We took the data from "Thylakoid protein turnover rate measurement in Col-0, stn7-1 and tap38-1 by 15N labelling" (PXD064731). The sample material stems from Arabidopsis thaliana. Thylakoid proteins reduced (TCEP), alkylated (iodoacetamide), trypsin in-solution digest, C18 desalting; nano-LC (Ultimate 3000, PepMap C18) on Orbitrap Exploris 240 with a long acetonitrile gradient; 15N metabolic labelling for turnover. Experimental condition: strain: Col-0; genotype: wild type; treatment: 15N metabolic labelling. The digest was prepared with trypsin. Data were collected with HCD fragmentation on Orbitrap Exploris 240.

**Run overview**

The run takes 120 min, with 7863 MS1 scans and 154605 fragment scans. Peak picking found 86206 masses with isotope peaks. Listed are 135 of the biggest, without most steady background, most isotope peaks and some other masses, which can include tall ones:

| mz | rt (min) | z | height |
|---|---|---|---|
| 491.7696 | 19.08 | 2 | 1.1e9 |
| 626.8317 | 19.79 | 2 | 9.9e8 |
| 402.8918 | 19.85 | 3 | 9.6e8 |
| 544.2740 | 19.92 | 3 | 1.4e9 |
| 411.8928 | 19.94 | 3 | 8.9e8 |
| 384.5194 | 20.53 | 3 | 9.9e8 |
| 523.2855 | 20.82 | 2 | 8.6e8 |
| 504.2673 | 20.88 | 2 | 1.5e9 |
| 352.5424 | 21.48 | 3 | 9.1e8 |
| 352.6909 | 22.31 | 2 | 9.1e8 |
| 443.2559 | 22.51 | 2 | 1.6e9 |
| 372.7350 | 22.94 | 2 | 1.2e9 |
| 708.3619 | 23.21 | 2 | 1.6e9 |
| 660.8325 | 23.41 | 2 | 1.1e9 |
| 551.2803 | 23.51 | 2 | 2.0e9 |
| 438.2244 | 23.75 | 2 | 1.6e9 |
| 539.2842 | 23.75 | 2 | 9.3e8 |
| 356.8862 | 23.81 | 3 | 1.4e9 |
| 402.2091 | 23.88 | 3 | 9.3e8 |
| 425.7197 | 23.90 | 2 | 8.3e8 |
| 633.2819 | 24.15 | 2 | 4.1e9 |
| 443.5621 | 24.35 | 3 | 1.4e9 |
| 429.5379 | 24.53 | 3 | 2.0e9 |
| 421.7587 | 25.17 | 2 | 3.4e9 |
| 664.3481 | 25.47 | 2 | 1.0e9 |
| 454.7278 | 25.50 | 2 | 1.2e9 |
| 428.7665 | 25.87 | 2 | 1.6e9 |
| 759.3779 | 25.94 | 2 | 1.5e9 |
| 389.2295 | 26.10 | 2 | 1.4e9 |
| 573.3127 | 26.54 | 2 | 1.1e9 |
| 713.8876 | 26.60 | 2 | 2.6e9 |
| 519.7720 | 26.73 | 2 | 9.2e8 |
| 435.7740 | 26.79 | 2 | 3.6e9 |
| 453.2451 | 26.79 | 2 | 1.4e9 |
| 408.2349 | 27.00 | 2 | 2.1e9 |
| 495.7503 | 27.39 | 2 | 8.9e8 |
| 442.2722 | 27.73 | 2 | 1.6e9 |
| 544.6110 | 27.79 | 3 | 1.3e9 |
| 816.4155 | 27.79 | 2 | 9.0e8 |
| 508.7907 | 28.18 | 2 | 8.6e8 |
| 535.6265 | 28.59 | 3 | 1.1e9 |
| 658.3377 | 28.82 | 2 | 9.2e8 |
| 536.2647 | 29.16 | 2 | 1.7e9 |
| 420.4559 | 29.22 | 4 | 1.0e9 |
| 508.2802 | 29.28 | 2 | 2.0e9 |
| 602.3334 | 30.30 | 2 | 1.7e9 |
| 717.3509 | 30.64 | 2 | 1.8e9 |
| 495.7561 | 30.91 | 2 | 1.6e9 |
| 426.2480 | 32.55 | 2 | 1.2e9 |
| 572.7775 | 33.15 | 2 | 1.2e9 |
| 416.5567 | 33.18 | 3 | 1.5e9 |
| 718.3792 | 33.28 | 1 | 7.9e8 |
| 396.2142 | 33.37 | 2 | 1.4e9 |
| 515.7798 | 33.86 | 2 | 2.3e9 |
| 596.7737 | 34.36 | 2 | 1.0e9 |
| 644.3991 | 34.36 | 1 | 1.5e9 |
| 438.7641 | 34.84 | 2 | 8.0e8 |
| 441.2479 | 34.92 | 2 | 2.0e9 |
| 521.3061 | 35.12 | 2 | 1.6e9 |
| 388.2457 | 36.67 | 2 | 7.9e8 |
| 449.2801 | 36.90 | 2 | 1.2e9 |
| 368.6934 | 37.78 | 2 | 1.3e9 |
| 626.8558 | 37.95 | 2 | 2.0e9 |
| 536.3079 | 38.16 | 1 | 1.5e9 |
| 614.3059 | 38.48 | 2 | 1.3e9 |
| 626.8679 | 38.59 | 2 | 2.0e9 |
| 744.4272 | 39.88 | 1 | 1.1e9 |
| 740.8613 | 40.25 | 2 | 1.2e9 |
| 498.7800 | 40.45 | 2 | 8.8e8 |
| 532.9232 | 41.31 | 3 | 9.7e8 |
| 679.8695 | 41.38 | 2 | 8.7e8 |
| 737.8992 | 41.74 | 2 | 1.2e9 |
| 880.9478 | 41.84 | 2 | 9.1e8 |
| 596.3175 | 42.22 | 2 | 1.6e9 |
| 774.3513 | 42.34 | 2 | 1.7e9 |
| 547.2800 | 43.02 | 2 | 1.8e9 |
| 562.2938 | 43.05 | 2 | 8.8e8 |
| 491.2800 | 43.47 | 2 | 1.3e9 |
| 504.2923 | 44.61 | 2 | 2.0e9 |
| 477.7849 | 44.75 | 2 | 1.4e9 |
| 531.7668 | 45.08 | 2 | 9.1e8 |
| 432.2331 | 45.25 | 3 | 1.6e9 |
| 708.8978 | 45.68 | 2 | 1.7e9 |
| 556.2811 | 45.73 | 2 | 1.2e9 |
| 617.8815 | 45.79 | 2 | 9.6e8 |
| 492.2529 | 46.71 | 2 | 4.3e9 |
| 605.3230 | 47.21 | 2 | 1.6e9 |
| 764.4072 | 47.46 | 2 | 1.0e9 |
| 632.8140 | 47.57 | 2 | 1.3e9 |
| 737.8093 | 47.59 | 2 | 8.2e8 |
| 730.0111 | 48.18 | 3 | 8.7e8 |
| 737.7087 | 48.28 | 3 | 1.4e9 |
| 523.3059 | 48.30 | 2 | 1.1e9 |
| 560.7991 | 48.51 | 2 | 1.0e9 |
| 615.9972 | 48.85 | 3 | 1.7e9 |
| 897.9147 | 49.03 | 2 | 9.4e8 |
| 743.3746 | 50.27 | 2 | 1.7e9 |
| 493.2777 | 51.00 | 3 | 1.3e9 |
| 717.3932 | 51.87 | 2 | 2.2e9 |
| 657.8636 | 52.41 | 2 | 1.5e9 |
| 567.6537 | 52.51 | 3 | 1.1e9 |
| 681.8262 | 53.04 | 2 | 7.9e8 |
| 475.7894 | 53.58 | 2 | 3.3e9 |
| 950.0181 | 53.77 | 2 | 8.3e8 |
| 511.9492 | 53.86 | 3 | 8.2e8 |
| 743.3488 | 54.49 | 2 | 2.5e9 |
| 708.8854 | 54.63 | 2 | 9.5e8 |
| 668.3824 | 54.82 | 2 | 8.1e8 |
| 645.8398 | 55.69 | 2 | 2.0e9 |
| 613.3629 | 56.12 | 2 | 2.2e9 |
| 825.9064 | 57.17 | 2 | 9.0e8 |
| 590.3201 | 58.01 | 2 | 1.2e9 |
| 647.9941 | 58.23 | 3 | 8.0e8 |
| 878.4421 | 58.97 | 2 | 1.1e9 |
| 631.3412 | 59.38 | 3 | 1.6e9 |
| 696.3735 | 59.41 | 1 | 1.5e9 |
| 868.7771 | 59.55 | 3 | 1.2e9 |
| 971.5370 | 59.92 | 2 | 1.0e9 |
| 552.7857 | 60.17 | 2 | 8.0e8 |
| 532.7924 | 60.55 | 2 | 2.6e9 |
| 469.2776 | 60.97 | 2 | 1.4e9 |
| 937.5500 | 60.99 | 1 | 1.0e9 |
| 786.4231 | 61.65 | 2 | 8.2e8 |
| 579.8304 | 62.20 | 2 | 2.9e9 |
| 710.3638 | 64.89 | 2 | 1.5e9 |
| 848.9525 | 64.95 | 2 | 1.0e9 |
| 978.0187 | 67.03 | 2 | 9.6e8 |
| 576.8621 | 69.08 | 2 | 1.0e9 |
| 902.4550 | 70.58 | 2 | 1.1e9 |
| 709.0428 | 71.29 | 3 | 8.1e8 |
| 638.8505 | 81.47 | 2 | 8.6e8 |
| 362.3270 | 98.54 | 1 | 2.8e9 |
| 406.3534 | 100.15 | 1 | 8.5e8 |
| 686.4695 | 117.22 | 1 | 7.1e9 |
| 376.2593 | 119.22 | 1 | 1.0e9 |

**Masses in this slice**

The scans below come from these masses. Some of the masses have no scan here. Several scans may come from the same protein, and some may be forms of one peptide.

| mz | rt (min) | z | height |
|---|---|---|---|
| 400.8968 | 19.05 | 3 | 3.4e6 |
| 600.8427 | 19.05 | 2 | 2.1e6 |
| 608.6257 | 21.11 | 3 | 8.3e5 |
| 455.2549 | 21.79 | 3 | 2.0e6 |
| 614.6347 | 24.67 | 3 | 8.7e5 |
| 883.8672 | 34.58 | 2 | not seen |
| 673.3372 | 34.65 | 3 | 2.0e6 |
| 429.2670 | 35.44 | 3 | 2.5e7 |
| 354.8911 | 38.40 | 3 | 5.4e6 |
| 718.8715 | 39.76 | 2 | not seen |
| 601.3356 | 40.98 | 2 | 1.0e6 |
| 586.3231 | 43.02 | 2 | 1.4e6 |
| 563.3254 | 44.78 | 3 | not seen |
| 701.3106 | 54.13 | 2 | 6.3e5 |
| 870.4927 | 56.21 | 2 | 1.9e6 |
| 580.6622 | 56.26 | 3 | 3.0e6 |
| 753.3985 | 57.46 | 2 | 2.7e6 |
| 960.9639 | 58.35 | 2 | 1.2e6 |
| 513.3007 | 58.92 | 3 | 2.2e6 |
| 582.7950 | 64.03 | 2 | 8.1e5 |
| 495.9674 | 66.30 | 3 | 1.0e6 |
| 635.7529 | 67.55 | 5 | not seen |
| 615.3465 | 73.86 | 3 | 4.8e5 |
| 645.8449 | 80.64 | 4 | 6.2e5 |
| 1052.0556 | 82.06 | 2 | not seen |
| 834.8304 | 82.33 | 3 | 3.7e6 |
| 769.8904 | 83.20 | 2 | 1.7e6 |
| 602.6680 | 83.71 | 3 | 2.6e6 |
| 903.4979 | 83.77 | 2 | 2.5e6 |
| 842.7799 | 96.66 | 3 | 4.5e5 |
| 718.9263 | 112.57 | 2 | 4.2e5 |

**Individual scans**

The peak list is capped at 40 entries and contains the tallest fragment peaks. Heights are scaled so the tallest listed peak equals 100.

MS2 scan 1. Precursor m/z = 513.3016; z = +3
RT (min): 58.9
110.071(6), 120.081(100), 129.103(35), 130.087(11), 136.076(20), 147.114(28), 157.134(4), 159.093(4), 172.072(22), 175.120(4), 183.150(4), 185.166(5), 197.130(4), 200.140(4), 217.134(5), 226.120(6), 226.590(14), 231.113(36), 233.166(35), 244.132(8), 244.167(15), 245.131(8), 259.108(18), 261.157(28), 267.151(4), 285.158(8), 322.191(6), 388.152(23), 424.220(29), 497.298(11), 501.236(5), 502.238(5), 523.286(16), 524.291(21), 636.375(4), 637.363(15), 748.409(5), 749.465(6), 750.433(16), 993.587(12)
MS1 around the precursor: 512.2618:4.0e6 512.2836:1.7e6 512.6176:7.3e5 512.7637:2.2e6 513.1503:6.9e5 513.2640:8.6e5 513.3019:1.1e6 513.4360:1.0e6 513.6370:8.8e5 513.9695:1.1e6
Annotated peaks: y(1) 147.114, y(2) 244.167, y(7) 749.465, y(9) 993.587, y(9)^2 497.298, b(2) 261.157, y(1)-H2O 129.103, y(1)-NH3 130.087, a(2) 233.166, int(GN) 172.072, int(IGN) 285.158, imm(H) 110.071, imm(F) 120.081
Sequence: FIGNIPFAIAHIPK
Assignment confidence: 0.90

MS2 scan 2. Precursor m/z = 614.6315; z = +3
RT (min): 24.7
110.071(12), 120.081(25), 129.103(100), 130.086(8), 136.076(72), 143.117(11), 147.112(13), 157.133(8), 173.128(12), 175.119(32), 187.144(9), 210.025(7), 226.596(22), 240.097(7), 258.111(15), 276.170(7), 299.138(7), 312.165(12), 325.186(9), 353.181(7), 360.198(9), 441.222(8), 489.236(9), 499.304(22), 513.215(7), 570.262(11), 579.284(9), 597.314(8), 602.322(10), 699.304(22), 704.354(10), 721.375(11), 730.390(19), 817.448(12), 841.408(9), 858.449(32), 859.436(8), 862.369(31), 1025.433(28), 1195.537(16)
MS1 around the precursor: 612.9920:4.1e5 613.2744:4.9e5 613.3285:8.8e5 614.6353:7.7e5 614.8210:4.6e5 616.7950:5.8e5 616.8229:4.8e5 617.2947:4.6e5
Annotated peaks: y(1) 175.119, y(3) 441.222, y(4) 570.262, y(5) 699.304, y(6) 862.369, y(7) 1025.433, y(7)^2 513.215, y(9) 1195.537, b(2) 276.170, b(8) 817.448, imm(H) 110.071, imm(F) 120.081, imm(Y) 136.076
Sequence: FKGNSIGIYYEEHER
Assignment confidence: 0.99

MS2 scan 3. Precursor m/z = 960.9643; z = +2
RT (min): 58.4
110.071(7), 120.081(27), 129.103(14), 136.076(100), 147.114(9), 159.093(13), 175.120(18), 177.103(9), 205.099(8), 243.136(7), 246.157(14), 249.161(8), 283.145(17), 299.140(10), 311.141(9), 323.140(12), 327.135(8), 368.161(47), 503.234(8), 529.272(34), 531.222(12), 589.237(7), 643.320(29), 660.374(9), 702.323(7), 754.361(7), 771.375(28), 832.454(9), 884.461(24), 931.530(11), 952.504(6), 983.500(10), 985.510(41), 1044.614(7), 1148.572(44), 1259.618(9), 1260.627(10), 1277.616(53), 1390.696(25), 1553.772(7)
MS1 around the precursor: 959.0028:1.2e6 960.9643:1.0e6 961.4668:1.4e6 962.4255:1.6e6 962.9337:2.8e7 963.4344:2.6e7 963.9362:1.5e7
Annotated peaks: y(1) 175.120, y(2) 246.157, y(5) 529.272, y(6) 643.320, y(7) 771.375, y(8) 884.461, y(9) 985.510, y(10) 1148.572, y(11) 1277.616, y(12) 1390.696, y(13) 1553.772, b(2) 205.099, b(3) 368.161, b(4) 531.222, y(11)-H2O 1259.618, a(2) 177.103, a(4) 503.234, int(IE) 243.136, int(FY-CO) 283.145, int(YY-CO) 299.140, int(FY) 311.141, int(YY) 327.135, imm(F) 120.081, imm(Y) 136.076, y(11)-H2O M+1 1260.627
Sequence: GFYYIEYTLQNPGEAR
Assignment confidence: 0.99

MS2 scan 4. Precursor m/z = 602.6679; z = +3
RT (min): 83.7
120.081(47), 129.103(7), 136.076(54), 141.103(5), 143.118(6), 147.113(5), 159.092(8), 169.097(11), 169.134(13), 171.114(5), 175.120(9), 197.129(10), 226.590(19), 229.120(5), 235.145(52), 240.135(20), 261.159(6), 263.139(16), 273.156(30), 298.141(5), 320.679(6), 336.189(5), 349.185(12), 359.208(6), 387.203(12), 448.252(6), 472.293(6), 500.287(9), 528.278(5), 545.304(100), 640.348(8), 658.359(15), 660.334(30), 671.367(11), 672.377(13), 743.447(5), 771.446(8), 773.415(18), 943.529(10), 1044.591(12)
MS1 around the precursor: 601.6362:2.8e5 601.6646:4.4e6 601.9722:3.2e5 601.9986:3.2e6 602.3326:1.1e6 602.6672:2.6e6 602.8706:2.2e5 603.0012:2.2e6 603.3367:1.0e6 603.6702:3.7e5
Annotated peaks: y(1) 175.120, y(3) 349.185, y(4) 448.252, y(5) 545.304, y(5)^2 273.156, y(6) 660.334, y(7) 773.415, y(9) 943.529, b(2) 263.139, y(5)-NH3 528.278, a(2) 235.145, int(PA-CO) 141.103, int(GL-CO) 143.118, int(PA) 169.097, int(VP-CO) 169.134, int(GL) 171.114, int(VP) 197.129, int(LD) 229.120, int(PAA) 240.135, int(FL) 261.159, int(PAAF) 387.203, int(PAAFL) 500.287, imm(F) 120.081, imm(Y) 136.076
Sequence: YVPAAFLTGLLDPVSSR
Assignment confidence: 0.99

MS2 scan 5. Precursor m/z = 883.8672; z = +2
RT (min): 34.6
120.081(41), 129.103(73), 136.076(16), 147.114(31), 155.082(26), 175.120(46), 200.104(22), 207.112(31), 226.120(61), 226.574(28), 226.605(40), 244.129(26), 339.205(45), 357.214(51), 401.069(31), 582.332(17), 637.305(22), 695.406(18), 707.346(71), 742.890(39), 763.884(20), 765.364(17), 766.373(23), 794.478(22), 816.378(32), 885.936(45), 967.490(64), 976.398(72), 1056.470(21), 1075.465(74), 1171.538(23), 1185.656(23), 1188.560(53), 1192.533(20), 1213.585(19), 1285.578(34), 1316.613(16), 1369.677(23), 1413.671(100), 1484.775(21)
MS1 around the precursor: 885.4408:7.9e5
Annotated peaks: -
Sequence: not identified

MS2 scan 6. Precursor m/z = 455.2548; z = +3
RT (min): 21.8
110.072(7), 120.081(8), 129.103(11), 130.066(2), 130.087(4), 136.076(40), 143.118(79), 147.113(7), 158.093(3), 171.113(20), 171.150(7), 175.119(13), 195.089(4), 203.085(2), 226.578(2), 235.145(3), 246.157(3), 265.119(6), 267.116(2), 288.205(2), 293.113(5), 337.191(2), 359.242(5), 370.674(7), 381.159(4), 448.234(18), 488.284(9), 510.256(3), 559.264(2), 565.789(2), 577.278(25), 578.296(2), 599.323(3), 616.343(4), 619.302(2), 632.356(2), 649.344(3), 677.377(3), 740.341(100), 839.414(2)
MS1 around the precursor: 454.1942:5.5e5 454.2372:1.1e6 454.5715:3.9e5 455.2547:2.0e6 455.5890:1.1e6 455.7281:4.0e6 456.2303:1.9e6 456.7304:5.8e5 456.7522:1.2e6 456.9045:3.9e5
Annotated peaks: y(1) 175.119, y(2) 246.157, y(3) 359.242, y(4) 488.284, y(5) 616.343, b(7) 677.377, y(1)-NH3 158.093, a(2) 171.150, imm(H) 110.072
Sequence: VVGHGLNAQELAR
Assignment confidence: 0.90
Probably mixed in: AVYEC[Carbamidomethyl]LR, charge 2, m/z 455.73; its peaks: b(2) 171.113, y(2) 288.205, y(3) 448.234, y(4) 577.278, y(5) 740.341, y(6) 839.414

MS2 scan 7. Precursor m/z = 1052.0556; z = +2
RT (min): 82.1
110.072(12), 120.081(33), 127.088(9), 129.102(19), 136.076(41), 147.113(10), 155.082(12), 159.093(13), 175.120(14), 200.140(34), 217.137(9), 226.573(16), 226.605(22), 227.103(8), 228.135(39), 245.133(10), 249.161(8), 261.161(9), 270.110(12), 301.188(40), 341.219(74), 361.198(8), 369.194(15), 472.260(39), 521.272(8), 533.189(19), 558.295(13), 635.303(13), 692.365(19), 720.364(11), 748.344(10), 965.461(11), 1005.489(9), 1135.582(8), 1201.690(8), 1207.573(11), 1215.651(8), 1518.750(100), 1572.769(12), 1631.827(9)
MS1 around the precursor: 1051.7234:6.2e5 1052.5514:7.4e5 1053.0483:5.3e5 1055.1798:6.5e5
Annotated peaks: y(1) 175.120, y(2) 361.198, y(8) 1005.489, y(10) 1207.573, y(13) 1518.750, y(14) 1631.827, b(2) 228.135, b(3) 341.219, b(4) 472.260, a(2) 200.140, int(LM-CO) 217.137, int(LM) 245.133, imm(W) 159.093
Sequence: NILMIPTISDVSTVEEWR
Assignment confidence: 0.90

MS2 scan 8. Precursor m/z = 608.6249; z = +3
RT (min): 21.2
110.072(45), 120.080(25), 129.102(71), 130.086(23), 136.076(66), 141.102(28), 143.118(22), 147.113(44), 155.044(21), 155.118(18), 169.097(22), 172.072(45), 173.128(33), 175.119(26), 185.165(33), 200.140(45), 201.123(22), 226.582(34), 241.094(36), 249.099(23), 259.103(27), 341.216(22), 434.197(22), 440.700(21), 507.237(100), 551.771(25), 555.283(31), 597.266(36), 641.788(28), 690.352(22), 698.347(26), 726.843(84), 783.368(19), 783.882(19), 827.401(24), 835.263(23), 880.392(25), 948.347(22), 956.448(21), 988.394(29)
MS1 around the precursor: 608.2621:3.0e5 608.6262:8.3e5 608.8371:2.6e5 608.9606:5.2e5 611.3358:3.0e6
Annotated peaks: y(1) 147.113, y(5) 698.347, y(6) 827.401, y(7) 956.448, y(9)^2 641.788, y(11)^2 726.843, y(12)^2 783.368, b(2) 172.072, b(3) 259.103, y(1)-H2O 129.102, y(1)-NH3 130.086, b(2)-NH3 155.044, b(3)-H2O 241.094, imm(H) 110.072, imm(Y) 136.076
Sequence: GNSIGIYYEEHEREK
Assignment confidence: 0.99

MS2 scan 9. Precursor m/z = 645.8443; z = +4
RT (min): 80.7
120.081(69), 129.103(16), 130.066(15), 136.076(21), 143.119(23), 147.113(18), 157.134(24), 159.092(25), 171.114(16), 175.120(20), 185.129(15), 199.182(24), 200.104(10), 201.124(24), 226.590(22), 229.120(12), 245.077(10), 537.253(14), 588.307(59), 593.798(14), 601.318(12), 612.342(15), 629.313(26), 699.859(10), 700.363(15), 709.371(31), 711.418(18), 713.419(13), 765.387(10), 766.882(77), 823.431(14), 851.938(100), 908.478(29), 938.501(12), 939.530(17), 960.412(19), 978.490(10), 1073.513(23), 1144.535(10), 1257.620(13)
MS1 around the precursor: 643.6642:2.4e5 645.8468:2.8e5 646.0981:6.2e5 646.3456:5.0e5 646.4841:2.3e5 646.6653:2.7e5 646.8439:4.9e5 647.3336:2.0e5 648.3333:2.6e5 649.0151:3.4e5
Annotated peaks: y(1) 147.113, y(5) 601.318, y(8) 938.501, b(6) 612.342, b(7) 711.418, b(9) 939.530, y(1)-H2O 129.103, b(3)-H2O^2 175.120, imm(W) 159.092
Sequence: LRPGSTVLDLMSSWVSHLPEEVK
Assignment confidence: 0.90

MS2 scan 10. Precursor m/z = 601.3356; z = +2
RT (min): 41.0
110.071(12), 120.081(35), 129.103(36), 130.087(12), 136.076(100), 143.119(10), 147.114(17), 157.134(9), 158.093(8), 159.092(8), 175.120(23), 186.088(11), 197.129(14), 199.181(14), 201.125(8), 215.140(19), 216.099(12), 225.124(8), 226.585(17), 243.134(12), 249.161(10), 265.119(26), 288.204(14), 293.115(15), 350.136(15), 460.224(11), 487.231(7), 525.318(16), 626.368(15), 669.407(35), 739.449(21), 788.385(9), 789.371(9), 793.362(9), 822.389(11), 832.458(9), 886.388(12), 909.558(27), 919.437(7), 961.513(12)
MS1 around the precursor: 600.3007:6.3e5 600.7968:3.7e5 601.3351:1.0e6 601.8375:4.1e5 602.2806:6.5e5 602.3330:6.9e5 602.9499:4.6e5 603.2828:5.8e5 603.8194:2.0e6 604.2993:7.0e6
Annotated peaks: y(1) 175.120, y(5) 525.318, y(6) 626.368, y(7) 739.449, y(9) 909.558, b(2) 293.115, b(3) 350.136, y(1)-NH3 158.093, a(2) 265.119, imm(Y) 136.076
Sequence: YEGLLTPVGPR
Assignment confidence: 0.99

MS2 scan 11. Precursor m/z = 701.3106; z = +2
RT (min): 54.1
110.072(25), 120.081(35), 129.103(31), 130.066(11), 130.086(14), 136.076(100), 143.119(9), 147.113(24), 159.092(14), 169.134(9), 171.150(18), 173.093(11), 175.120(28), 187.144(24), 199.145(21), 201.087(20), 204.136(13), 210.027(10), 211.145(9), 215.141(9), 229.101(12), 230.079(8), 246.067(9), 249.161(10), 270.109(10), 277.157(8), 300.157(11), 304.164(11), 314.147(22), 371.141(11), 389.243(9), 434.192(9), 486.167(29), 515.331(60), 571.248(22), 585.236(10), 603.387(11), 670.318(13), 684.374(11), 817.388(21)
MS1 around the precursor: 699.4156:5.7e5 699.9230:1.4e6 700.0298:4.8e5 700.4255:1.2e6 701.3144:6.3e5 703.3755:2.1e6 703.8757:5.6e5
Annotated peaks: y(1) 147.113, y(2) 204.136, y(4) 434.192, y(5) 571.248, y(6) 670.318, y(7) 817.388, b(3) 371.141, b(4) 486.167, b(5) 585.236, y(1)-H2O 129.103, y(1)-NH3 130.086, a(2) 229.101, imm(H) 110.072, imm(F) 120.081
Sequence: C[Pyro-carbamidomethyl]LNDVFVHDDGK
Assignment confidence: 0.70

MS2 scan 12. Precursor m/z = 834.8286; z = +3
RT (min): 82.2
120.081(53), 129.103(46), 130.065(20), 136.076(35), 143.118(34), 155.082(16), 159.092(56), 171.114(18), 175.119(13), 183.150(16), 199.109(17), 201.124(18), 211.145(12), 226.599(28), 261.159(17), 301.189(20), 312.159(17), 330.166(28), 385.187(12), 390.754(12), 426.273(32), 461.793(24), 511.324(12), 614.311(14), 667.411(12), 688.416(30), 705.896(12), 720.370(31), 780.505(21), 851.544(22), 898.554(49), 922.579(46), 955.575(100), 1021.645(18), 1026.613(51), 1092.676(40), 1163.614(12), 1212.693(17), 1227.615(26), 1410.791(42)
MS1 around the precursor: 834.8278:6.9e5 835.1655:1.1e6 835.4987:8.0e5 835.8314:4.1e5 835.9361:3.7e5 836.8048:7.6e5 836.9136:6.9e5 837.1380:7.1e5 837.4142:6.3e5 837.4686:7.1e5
Annotated peaks: y(1) 175.119, y(6) 688.416, y(8) 898.554, y(9) 955.575, y(10) 1026.613, y(11) 1212.693, y(13) 1410.791, y(13)^2 705.896, b(2) 171.114, b(7) 667.411, b(8) 780.505, b(8)^2 390.754, b(9) 851.544, b(9)^2 426.273, b(10) 922.579, b(10)^2 461.793, b(11) 1021.645, b(11)^2 511.324, b(12) 1092.676, a(2) 143.118, int(GP) 155.082, int(PL-CO) 183.150, int(PT) 199.109, int(PL) 211.145, int(PTW) 385.187, imm(F) 120.081, imm(W) 159.092
Sequence: GLLKPSAIAAVAPTWAGPLPIVFGR
Assignment confidence: 0.99

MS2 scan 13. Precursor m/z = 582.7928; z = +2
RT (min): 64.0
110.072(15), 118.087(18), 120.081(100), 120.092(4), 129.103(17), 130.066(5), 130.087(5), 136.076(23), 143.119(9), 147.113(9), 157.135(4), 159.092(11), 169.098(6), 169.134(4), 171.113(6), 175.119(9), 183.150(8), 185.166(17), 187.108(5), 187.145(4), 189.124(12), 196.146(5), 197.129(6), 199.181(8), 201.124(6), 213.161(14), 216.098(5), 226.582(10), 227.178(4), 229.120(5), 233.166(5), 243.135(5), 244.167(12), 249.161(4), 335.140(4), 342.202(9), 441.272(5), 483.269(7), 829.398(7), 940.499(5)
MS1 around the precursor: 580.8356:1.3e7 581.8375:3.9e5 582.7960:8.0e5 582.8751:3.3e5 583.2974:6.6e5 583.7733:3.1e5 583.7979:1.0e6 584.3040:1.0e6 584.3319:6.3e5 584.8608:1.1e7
Annotated peaks: y(1) 118.087, y(2) 189.124, b(2) 213.161, b(3) 342.202, b(4) 441.272, b(8) 829.398, y(2)-H2O 171.113, a(2) 185.166, int(VS-H2O) 169.098, int(VS) 187.108, int(EV-CO) 201.124, int(EV) 229.120, int(LE) 243.135, imm(F) 120.081
Sequence: VLEVSDADFAV
Assignment confidence: 0.99

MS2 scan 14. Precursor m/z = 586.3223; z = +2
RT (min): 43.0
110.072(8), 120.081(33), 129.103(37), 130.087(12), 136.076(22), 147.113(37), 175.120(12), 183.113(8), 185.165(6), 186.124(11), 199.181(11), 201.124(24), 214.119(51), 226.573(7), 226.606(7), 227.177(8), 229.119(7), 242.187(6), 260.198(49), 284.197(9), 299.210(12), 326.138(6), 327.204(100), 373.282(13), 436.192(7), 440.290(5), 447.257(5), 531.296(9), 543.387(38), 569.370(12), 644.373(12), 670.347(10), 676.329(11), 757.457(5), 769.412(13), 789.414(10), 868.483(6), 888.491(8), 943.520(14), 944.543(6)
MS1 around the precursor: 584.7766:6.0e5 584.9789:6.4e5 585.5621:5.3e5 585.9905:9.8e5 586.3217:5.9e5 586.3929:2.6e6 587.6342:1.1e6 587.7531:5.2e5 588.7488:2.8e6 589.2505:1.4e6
Annotated peaks: y(1) 175.120, y(4) 531.296, y(5) 644.373, y(6) 757.457, y(8) 943.520, b(2) 229.119, b(7) 769.412, b(3)-H2O 326.138, a(2) 201.124
Sequence: EVDALLQEVR
Assignment confidence: 0.99
Probably mixed in: KDSPLEVVVLNDSGGVK, charge 3, m/z 585.99; its peaks: y(1) 147.113, y(5) 447.257, b(6) 670.347, y(7) 676.329, y(8) 789.414, b(8) 868.483

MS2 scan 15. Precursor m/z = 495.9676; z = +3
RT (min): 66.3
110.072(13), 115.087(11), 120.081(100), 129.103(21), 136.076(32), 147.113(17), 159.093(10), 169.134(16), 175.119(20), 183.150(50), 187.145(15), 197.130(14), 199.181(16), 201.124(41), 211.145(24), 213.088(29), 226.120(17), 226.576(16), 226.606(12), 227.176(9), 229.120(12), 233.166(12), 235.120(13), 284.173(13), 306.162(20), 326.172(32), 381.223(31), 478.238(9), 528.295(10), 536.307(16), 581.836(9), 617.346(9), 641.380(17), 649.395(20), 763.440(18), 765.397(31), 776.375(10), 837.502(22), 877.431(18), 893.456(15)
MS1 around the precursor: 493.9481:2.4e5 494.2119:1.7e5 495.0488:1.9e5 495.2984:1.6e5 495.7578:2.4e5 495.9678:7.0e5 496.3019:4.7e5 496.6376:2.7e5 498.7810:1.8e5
Annotated peaks: y(1) 147.113, y(2) 284.173, y(3) 381.223, y(4) 528.295, y(5) 641.380, y(7) 837.502, y(10)^2 581.836, b(2) 211.145, b(5) 536.307, b(6) 649.395, y(1)-H2O 129.103, a(2) 183.150, int(PV-CO) 169.134, int(PV) 197.130, int(DL-CO) 201.124, int(PD) 213.088, int(DL) 229.120, int(PH) 235.120, int(IPD) 326.172, imm(H) 110.072, imm(F) 120.081
Sequence: IPIPDLPVIFPHK
Assignment confidence: 0.99

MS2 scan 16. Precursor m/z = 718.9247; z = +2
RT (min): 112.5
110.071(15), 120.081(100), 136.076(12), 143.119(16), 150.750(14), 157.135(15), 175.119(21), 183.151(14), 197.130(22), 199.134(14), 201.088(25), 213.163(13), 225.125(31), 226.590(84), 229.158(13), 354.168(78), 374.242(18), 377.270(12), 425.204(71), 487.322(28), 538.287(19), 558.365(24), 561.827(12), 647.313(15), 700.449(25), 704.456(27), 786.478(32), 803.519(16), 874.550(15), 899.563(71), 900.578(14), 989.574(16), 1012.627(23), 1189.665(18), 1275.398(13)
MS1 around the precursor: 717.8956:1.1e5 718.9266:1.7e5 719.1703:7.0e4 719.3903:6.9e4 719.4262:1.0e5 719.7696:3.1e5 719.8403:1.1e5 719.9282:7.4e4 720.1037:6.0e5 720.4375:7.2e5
Annotated peaks: y(3) 374.242, y(4) 487.322, y(5) 558.365, y(7) 786.478, y(8) 899.563, b(2) 225.125, b(3) 354.168, b(4) 425.204, b(5) 538.287, a(2) 197.130, int(EA) 201.088
Sequence: [Gln->pyro-Glu]-QIEAILDLALNLK
Assignment confidence: 0.99

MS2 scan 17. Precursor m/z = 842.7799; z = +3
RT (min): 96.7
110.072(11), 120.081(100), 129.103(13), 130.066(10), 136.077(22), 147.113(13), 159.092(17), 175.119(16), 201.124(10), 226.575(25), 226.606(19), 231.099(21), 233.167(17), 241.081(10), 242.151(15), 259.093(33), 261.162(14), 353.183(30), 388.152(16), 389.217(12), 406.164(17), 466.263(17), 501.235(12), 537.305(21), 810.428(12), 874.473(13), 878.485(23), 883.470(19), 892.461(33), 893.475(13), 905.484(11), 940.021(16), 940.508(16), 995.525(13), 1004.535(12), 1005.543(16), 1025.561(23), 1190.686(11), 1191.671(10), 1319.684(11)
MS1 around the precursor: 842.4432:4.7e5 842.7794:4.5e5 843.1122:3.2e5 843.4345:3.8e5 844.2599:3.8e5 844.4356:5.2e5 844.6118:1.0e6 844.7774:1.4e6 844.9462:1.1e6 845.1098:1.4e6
Annotated peaks: y(1) 147.113, y(8) 892.461, y(9) 1005.543, y(11) 1190.686, y(12) 1319.684, y(16)^2 883.470, y(17)^2 940.021, b(2) 259.093, b(3) 406.164, y(1)-H2O 129.103, y(3)-H2O^2 159.092, y(16)-H2O^2 874.473, y(18)-NH3^2 995.525, b(2)-H2O 241.081, b(3)-H2O 388.152, b(4)-H2O 501.235, a(2) 231.099, int(FL-CO) 233.167, int(LQ) 242.151, int(FL) 261.162, int(FLQ) 389.217, imm(F) 120.081
Sequence: EEFLQLFADLEGKLPVMVMSTK at M+1
Assignment confidence: 0.80
Other candidates: EEFLQ[Deamidated]LFADLEGKLPVMVMSTK (confidence 0.10)
A deamidated peptide is hard to tell from a heavier isotope of the unmodified one.

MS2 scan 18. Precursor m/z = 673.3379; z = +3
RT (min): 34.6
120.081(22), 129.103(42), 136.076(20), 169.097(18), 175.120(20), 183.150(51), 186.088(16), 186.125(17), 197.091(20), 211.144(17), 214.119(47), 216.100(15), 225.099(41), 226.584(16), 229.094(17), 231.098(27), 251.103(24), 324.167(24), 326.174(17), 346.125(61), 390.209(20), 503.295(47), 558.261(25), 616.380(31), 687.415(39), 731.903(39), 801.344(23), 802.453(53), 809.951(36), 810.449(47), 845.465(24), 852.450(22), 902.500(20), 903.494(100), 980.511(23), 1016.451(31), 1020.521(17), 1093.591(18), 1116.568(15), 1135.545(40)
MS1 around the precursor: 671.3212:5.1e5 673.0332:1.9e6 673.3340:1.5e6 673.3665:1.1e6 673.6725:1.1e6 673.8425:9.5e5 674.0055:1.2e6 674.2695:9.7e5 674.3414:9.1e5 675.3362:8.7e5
Annotated peaks: y(1) 175.120, y(3) 390.209, y(4) 503.295, y(5) 616.380, y(6) 687.415, y(7) 802.453, y(8) 903.494, b(2) 225.099, b(3) 324.167, b(5) 558.261, b(7) 801.344, b(9) 1016.451, imm(Y) 136.076
Sequence: SHVYADQTNVTDAIIQSR
Assignment confidence: 0.99

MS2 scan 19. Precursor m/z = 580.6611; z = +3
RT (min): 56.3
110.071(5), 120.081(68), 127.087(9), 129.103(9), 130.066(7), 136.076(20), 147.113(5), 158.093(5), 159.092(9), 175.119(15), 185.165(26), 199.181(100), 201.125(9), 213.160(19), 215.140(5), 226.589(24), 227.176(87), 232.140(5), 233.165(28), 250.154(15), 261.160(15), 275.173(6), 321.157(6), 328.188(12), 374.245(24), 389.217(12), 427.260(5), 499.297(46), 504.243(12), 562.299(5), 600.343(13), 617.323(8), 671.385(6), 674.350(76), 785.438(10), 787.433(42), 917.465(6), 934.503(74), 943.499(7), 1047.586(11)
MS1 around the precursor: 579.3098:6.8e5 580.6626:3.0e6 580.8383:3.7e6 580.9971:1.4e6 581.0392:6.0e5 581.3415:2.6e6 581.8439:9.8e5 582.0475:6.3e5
Annotated peaks: y(1) 175.119, y(2) 232.140, y(5) 499.297, y(5)^2 250.154, y(6) 600.343, y(7) 671.385, y(10) 943.499, b(2) 213.160, b(4) 427.260, y(1)-NH3 158.093, a(2) 185.165
Sequence: VLVDIVSASANATPGLGR
Assignment confidence: 0.99

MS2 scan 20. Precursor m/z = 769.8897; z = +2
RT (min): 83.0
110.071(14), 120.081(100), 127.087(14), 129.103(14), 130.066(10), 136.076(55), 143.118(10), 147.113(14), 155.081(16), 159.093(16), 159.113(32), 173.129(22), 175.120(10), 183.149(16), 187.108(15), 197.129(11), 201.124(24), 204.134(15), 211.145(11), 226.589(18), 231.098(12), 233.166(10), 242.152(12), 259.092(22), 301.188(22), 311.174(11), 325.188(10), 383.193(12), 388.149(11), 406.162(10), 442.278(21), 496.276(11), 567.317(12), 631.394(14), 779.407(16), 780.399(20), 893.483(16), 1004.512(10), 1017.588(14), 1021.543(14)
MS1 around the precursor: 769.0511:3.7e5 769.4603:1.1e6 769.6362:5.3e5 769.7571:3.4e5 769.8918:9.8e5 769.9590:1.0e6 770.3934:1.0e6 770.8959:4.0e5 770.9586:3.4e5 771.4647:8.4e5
Annotated peaks: y(1) 147.113, y(2) 204.134, y(7) 779.407, y(10)^2 567.317, b(2) 259.092, b(3) 406.162, y(1)-H2O 129.103, y(2)-NH3 187.108, b(3)-H2O 388.149, a(2) 231.098, imm(F) 120.081
Sequence: EEFLQLFADLEGK
Assignment confidence: 0.90

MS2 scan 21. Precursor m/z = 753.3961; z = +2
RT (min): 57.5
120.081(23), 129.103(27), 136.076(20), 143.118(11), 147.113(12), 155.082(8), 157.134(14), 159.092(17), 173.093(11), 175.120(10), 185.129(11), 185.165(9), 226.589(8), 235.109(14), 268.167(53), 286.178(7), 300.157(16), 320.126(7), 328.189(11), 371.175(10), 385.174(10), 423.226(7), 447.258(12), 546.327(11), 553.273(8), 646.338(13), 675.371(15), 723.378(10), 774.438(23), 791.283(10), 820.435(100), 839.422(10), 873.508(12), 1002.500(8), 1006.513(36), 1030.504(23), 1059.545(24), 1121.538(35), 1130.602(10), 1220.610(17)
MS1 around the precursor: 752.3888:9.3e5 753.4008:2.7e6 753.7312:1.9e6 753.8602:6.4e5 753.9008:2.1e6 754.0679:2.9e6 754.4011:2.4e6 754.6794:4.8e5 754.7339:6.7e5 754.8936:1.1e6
Annotated peaks: y(1) 175.120, y(5) 553.273, y(7) 723.378, y(8) 820.435, y(9) 1006.513, y(10) 1121.538, y(11) 1220.610, b(2) 173.093, b(3) 286.178, b(2)-H2O 155.082, b(3)-H2O 268.167, int(IVD) 328.189, imm(Y) 136.076, imm(W) 159.092
Sequence: ATIVDWPGLGYSAR
Assignment confidence: 0.99

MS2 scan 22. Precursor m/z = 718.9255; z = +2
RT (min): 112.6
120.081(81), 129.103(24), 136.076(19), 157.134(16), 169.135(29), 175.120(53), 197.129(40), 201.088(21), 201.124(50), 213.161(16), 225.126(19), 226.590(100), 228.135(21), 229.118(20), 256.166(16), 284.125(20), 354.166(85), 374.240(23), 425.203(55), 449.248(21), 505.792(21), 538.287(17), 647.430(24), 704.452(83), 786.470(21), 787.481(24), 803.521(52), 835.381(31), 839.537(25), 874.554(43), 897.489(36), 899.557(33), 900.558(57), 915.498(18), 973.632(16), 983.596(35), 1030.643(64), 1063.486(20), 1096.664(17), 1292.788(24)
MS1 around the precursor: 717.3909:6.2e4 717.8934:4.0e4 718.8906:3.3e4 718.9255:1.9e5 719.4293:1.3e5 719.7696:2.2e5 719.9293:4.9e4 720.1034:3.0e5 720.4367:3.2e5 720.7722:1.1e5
Same precursor as scan 16 and at about the same time. Recurring here: that scan's b(2), b(3), b(4), b(5), y(3), y(7) and y(8).
Annotated peaks: y(3) 374.240, y(7) 786.470, y(8) 899.557, b(2) 225.126, b(3) 354.166, b(4) 425.203, b(5) 538.287, y(1)-H2O 129.103, a(2) 197.129
Sequence: [Gln->pyro-Glu]-QIEAILDLALNLK
Assignment confidence: 0.99
Probably mixed in: IAAIM[Oxidation]NALTLVGVAVGFVLLR, charge 3, m/z 719.77; its peaks: y(1) 175.120, b(3) 256.166, y(8) 874.554, b(9) 915.498, y(10) 1030.643

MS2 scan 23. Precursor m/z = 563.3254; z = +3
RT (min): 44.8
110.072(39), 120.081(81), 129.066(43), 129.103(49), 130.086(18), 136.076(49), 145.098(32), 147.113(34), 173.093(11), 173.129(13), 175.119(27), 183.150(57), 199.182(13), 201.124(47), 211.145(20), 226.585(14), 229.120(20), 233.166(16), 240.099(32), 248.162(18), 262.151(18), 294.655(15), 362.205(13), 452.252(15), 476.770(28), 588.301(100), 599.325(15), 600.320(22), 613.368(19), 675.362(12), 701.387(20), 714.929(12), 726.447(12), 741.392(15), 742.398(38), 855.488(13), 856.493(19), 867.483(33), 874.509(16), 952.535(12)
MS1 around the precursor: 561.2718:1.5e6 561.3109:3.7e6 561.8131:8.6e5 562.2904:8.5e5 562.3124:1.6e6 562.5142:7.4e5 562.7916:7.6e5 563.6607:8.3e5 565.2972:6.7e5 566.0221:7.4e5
Annotated peaks: y(1) 147.113, y(2) 248.162, y(3) 362.205, y(5) 588.301, y(5)^2 294.655, y(6) 701.387, b(8) 874.509, y(1)-H2O 129.103, y(1)-NH3 130.086, y(3)-NH3^2 173.093, b(8)-H2O 856.493, a(2) 233.166, imm(F) 120.081
Sequence: IFKPSLSTIIPENTK
Assignment confidence: 0.90

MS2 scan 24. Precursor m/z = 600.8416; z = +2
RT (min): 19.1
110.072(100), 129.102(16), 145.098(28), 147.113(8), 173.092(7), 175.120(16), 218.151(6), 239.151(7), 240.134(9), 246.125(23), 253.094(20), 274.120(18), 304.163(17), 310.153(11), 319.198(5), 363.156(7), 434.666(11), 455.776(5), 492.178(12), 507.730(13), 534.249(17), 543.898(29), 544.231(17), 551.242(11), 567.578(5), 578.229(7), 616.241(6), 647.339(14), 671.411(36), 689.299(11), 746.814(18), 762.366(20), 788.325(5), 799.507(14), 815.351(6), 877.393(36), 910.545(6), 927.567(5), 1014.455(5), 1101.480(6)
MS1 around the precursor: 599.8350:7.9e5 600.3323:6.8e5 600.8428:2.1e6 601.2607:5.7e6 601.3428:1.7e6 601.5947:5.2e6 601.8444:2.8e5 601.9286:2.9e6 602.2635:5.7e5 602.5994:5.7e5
Annotated peaks: y(1) 147.113, y(2) 218.151, y(3) 319.198, y(7) 671.411, y(8) 799.507, y(9) 927.567, b(2) 274.120, y(1)-H2O 129.102, y(9)-NH3 910.545, y(9)-NH3^2 455.776, a(2) 246.125
Sequence: SWQKPVGVTAK
Assignment confidence: 0.99

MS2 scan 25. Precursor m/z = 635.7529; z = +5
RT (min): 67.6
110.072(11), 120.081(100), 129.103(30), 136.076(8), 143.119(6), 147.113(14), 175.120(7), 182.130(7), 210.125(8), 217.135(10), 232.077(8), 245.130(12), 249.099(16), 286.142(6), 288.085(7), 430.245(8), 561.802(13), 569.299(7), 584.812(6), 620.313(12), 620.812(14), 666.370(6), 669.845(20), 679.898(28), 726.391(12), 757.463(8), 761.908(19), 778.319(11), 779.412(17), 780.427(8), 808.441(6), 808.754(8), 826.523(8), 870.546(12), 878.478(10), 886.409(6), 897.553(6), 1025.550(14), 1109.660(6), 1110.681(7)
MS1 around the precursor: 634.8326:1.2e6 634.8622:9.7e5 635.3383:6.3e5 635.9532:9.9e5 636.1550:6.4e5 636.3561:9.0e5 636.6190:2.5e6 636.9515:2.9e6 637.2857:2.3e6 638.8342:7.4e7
Annotated peaks: y(1) 175.120, y(8) 826.523, y(9) 897.553, y(14)^2 679.898, b(11)^2 620.313, b(12)^2 669.845, b(13)^2 726.391, b(14)^2 761.908, int(FP-CO) 217.135, int(FP) 245.130, imm(H) 110.072, imm(F) 120.081, b(11)^2 M+1 620.812
Sequence: FSEPIRDSHVAVLAFFPVGAHAGPLLAVTR
Assignment confidence: 0.90

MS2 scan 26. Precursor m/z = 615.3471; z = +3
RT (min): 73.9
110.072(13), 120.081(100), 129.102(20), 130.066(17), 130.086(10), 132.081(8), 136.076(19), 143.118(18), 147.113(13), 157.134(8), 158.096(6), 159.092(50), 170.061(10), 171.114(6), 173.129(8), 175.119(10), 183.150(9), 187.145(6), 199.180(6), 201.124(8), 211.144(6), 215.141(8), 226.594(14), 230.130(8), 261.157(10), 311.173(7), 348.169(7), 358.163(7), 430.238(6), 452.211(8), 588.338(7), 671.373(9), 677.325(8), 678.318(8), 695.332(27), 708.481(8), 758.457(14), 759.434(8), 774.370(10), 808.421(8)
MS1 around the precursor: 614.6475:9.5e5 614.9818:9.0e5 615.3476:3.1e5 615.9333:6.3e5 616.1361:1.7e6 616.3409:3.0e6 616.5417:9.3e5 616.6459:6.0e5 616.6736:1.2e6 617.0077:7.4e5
Annotated peaks: y(1) 147.113, y(5) 588.338, b(3) 311.173, y(1)-H2O 129.102, y(1)-NH3 130.086, imm(F) 120.081
Sequence: NPVFVLSDTIAVEALQK
Assignment confidence: 0.60

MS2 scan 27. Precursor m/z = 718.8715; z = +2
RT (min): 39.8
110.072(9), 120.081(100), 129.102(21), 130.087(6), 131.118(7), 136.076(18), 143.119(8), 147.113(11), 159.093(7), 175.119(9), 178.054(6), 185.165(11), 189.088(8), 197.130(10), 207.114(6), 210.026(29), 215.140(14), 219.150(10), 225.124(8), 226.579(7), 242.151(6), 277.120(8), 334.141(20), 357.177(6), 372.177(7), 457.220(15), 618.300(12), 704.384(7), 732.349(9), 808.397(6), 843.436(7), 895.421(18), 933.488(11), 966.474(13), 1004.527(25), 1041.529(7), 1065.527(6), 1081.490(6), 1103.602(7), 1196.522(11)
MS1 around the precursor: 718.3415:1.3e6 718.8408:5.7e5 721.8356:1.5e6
Annotated peaks: y(1) 147.113, y(6) 704.384, y(8) 933.488, y(9) 1004.527, y(10) 1103.602, b(3) 334.141, y(1)-H2O 129.102, y(1)-NH3 130.087, int(LEE) 372.177, imm(F) 120.081
Sequence: ADFVATQSLEEVK
Assignment confidence: 0.90

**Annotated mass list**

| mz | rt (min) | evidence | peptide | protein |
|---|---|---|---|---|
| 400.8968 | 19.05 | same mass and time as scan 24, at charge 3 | SWQKPVGVTAK | PPD3 |
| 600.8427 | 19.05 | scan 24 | SWQKPVGVTAK | PPD3 |
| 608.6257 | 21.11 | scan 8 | GNSIGIYYEEHEREK | hypothetical protein (A0A7G2E7B3) |
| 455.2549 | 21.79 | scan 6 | VVGHGLNAQELAR | At3g01660 (Q9SS89) |
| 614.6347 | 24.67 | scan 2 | FKGNSIGIYYEEHER | hypothetical protein (A0A7G2E7B3) |
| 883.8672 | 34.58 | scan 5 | no label | - |
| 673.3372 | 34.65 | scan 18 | SHVYADQTNVTDAIIQSR | hypothetical protein (A0A7G2E7B3) |
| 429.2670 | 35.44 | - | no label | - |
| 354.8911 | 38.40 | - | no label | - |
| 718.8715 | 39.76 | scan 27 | ADFVATQSLEEVK | hypothetical protein (A0A7G2EGU8) |
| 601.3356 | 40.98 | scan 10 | YEGLLTPVGPR | hypothetical protein (A0A7G2EGU8) |
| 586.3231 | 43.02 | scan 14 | EVDALLQEVR | PAC |
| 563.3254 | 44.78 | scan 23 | IFKPSLSTIIPENTK | hypothetical protein (A0A7G2FLN6) |
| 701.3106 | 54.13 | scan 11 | C[Pyro-carbamidomethyl]LNDVFVHDDGK (uncertain) | UGT78D1, if the peptide is right |
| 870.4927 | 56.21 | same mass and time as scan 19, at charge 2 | VLVDIVSASANATPGLGR | DRP2A (or a close relative) |
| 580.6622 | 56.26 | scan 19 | VLVDIVSASANATPGLGR | DRP2A (or a close relative) |
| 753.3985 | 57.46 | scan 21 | ATIVDWPGLGYSAR | hypothetical protein (A0A7G2E7B3) |
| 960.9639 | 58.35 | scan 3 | GFYYIEYTLQNPGEAR | PPD3 |
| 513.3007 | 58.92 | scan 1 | FIGNIPFAIAHIPK | MFB13.23 |
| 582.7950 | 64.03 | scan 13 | VLEVSDADFAV | MFB13.23 |
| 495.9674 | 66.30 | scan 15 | IPIPDLPVIFPHK | hypothetical protein (A0A7G2EGU8) |
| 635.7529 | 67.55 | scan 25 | FSEPIRDSHVAVLAFFPVGAHAGPLLAVTR | UGT78D1 |
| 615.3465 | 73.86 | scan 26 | NPVFVLSDTIAVEALQK (uncertain) | hypothetical protein (A0A7G2FLN6), if the peptide is right |
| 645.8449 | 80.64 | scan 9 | LRPGSTVLDLMSSWVSHLPEEVK | At3g01660 (Q9SS89) |
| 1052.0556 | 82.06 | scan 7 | NILMIPTISDVSTVEEWR | hypothetical protein (A0A7G2E7B3) |
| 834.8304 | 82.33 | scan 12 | GLLKPSAIAAVAPTWAGPLPIVFGR | hypothetical protein (A0A7G2E7B3) |
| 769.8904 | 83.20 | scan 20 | EEFLQLFADLEGK | hypothetical protein (A0A7G2E7B3) |
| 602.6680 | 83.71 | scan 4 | YVPAAFLTGLLDPVSSR | hypothetical protein (A0A7G2E7B3) |
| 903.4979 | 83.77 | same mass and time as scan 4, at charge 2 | YVPAAFLTGLLDPVSSR | hypothetical protein (A0A7G2E7B3) |
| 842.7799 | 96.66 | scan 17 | EEFLQLFADLEGKLPVMVMSTK at M+1 (uncertain) | hypothetical protein (A0A7G2E7B3) |
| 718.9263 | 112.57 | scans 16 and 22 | [Gln->pyro-Glu]-QIEAILDLALNLK | PAC |

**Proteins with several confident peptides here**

- Scans 1 and 13: 2 peptides of Leucine-rich repeat (LRR) family protein (MFB13.23, F4K217). These scans cover residues 269-282 and 329-339 of its 339 residues.
- Scans 2, 4, 7, 8, 12, 17, 18, 20 and 21: 9 peptides of hypothetical protein (AT9943_LOCUS5496, A0A7G2E7B3). These scans cover residues 737-753, 759-776, 793-806, 858-882, 923-940 and 951-989 of its 1043 residues.
- Scans 3 and 24: 2 peptides of PsbP domain-containing protein 3, chloroplastic (PPD3, Q9S720). These scans cover residues 166-176 and 185-200 of its 247 residues.
- Scans 6 and 9: 2 peptides of At3g01660 (At3g01660, Q9SS89). These scans cover residues 92-114 and 118-130 of its 273 residues.
- Scans 10, 15 and 27: 3 peptides of hypothetical protein (AT9943_LOCUS9655, A0A7G2EGU8). These scans cover residues 980-992, 1227-1237 and 1354-1366 of its 1530 residues.
- Scans 14, 16 and 22: 2 peptides of Protein PALE CRESS, chloroplastic (PAC, Q39089). These scans cover residues 257-266 and 300-312 of its 313 residues.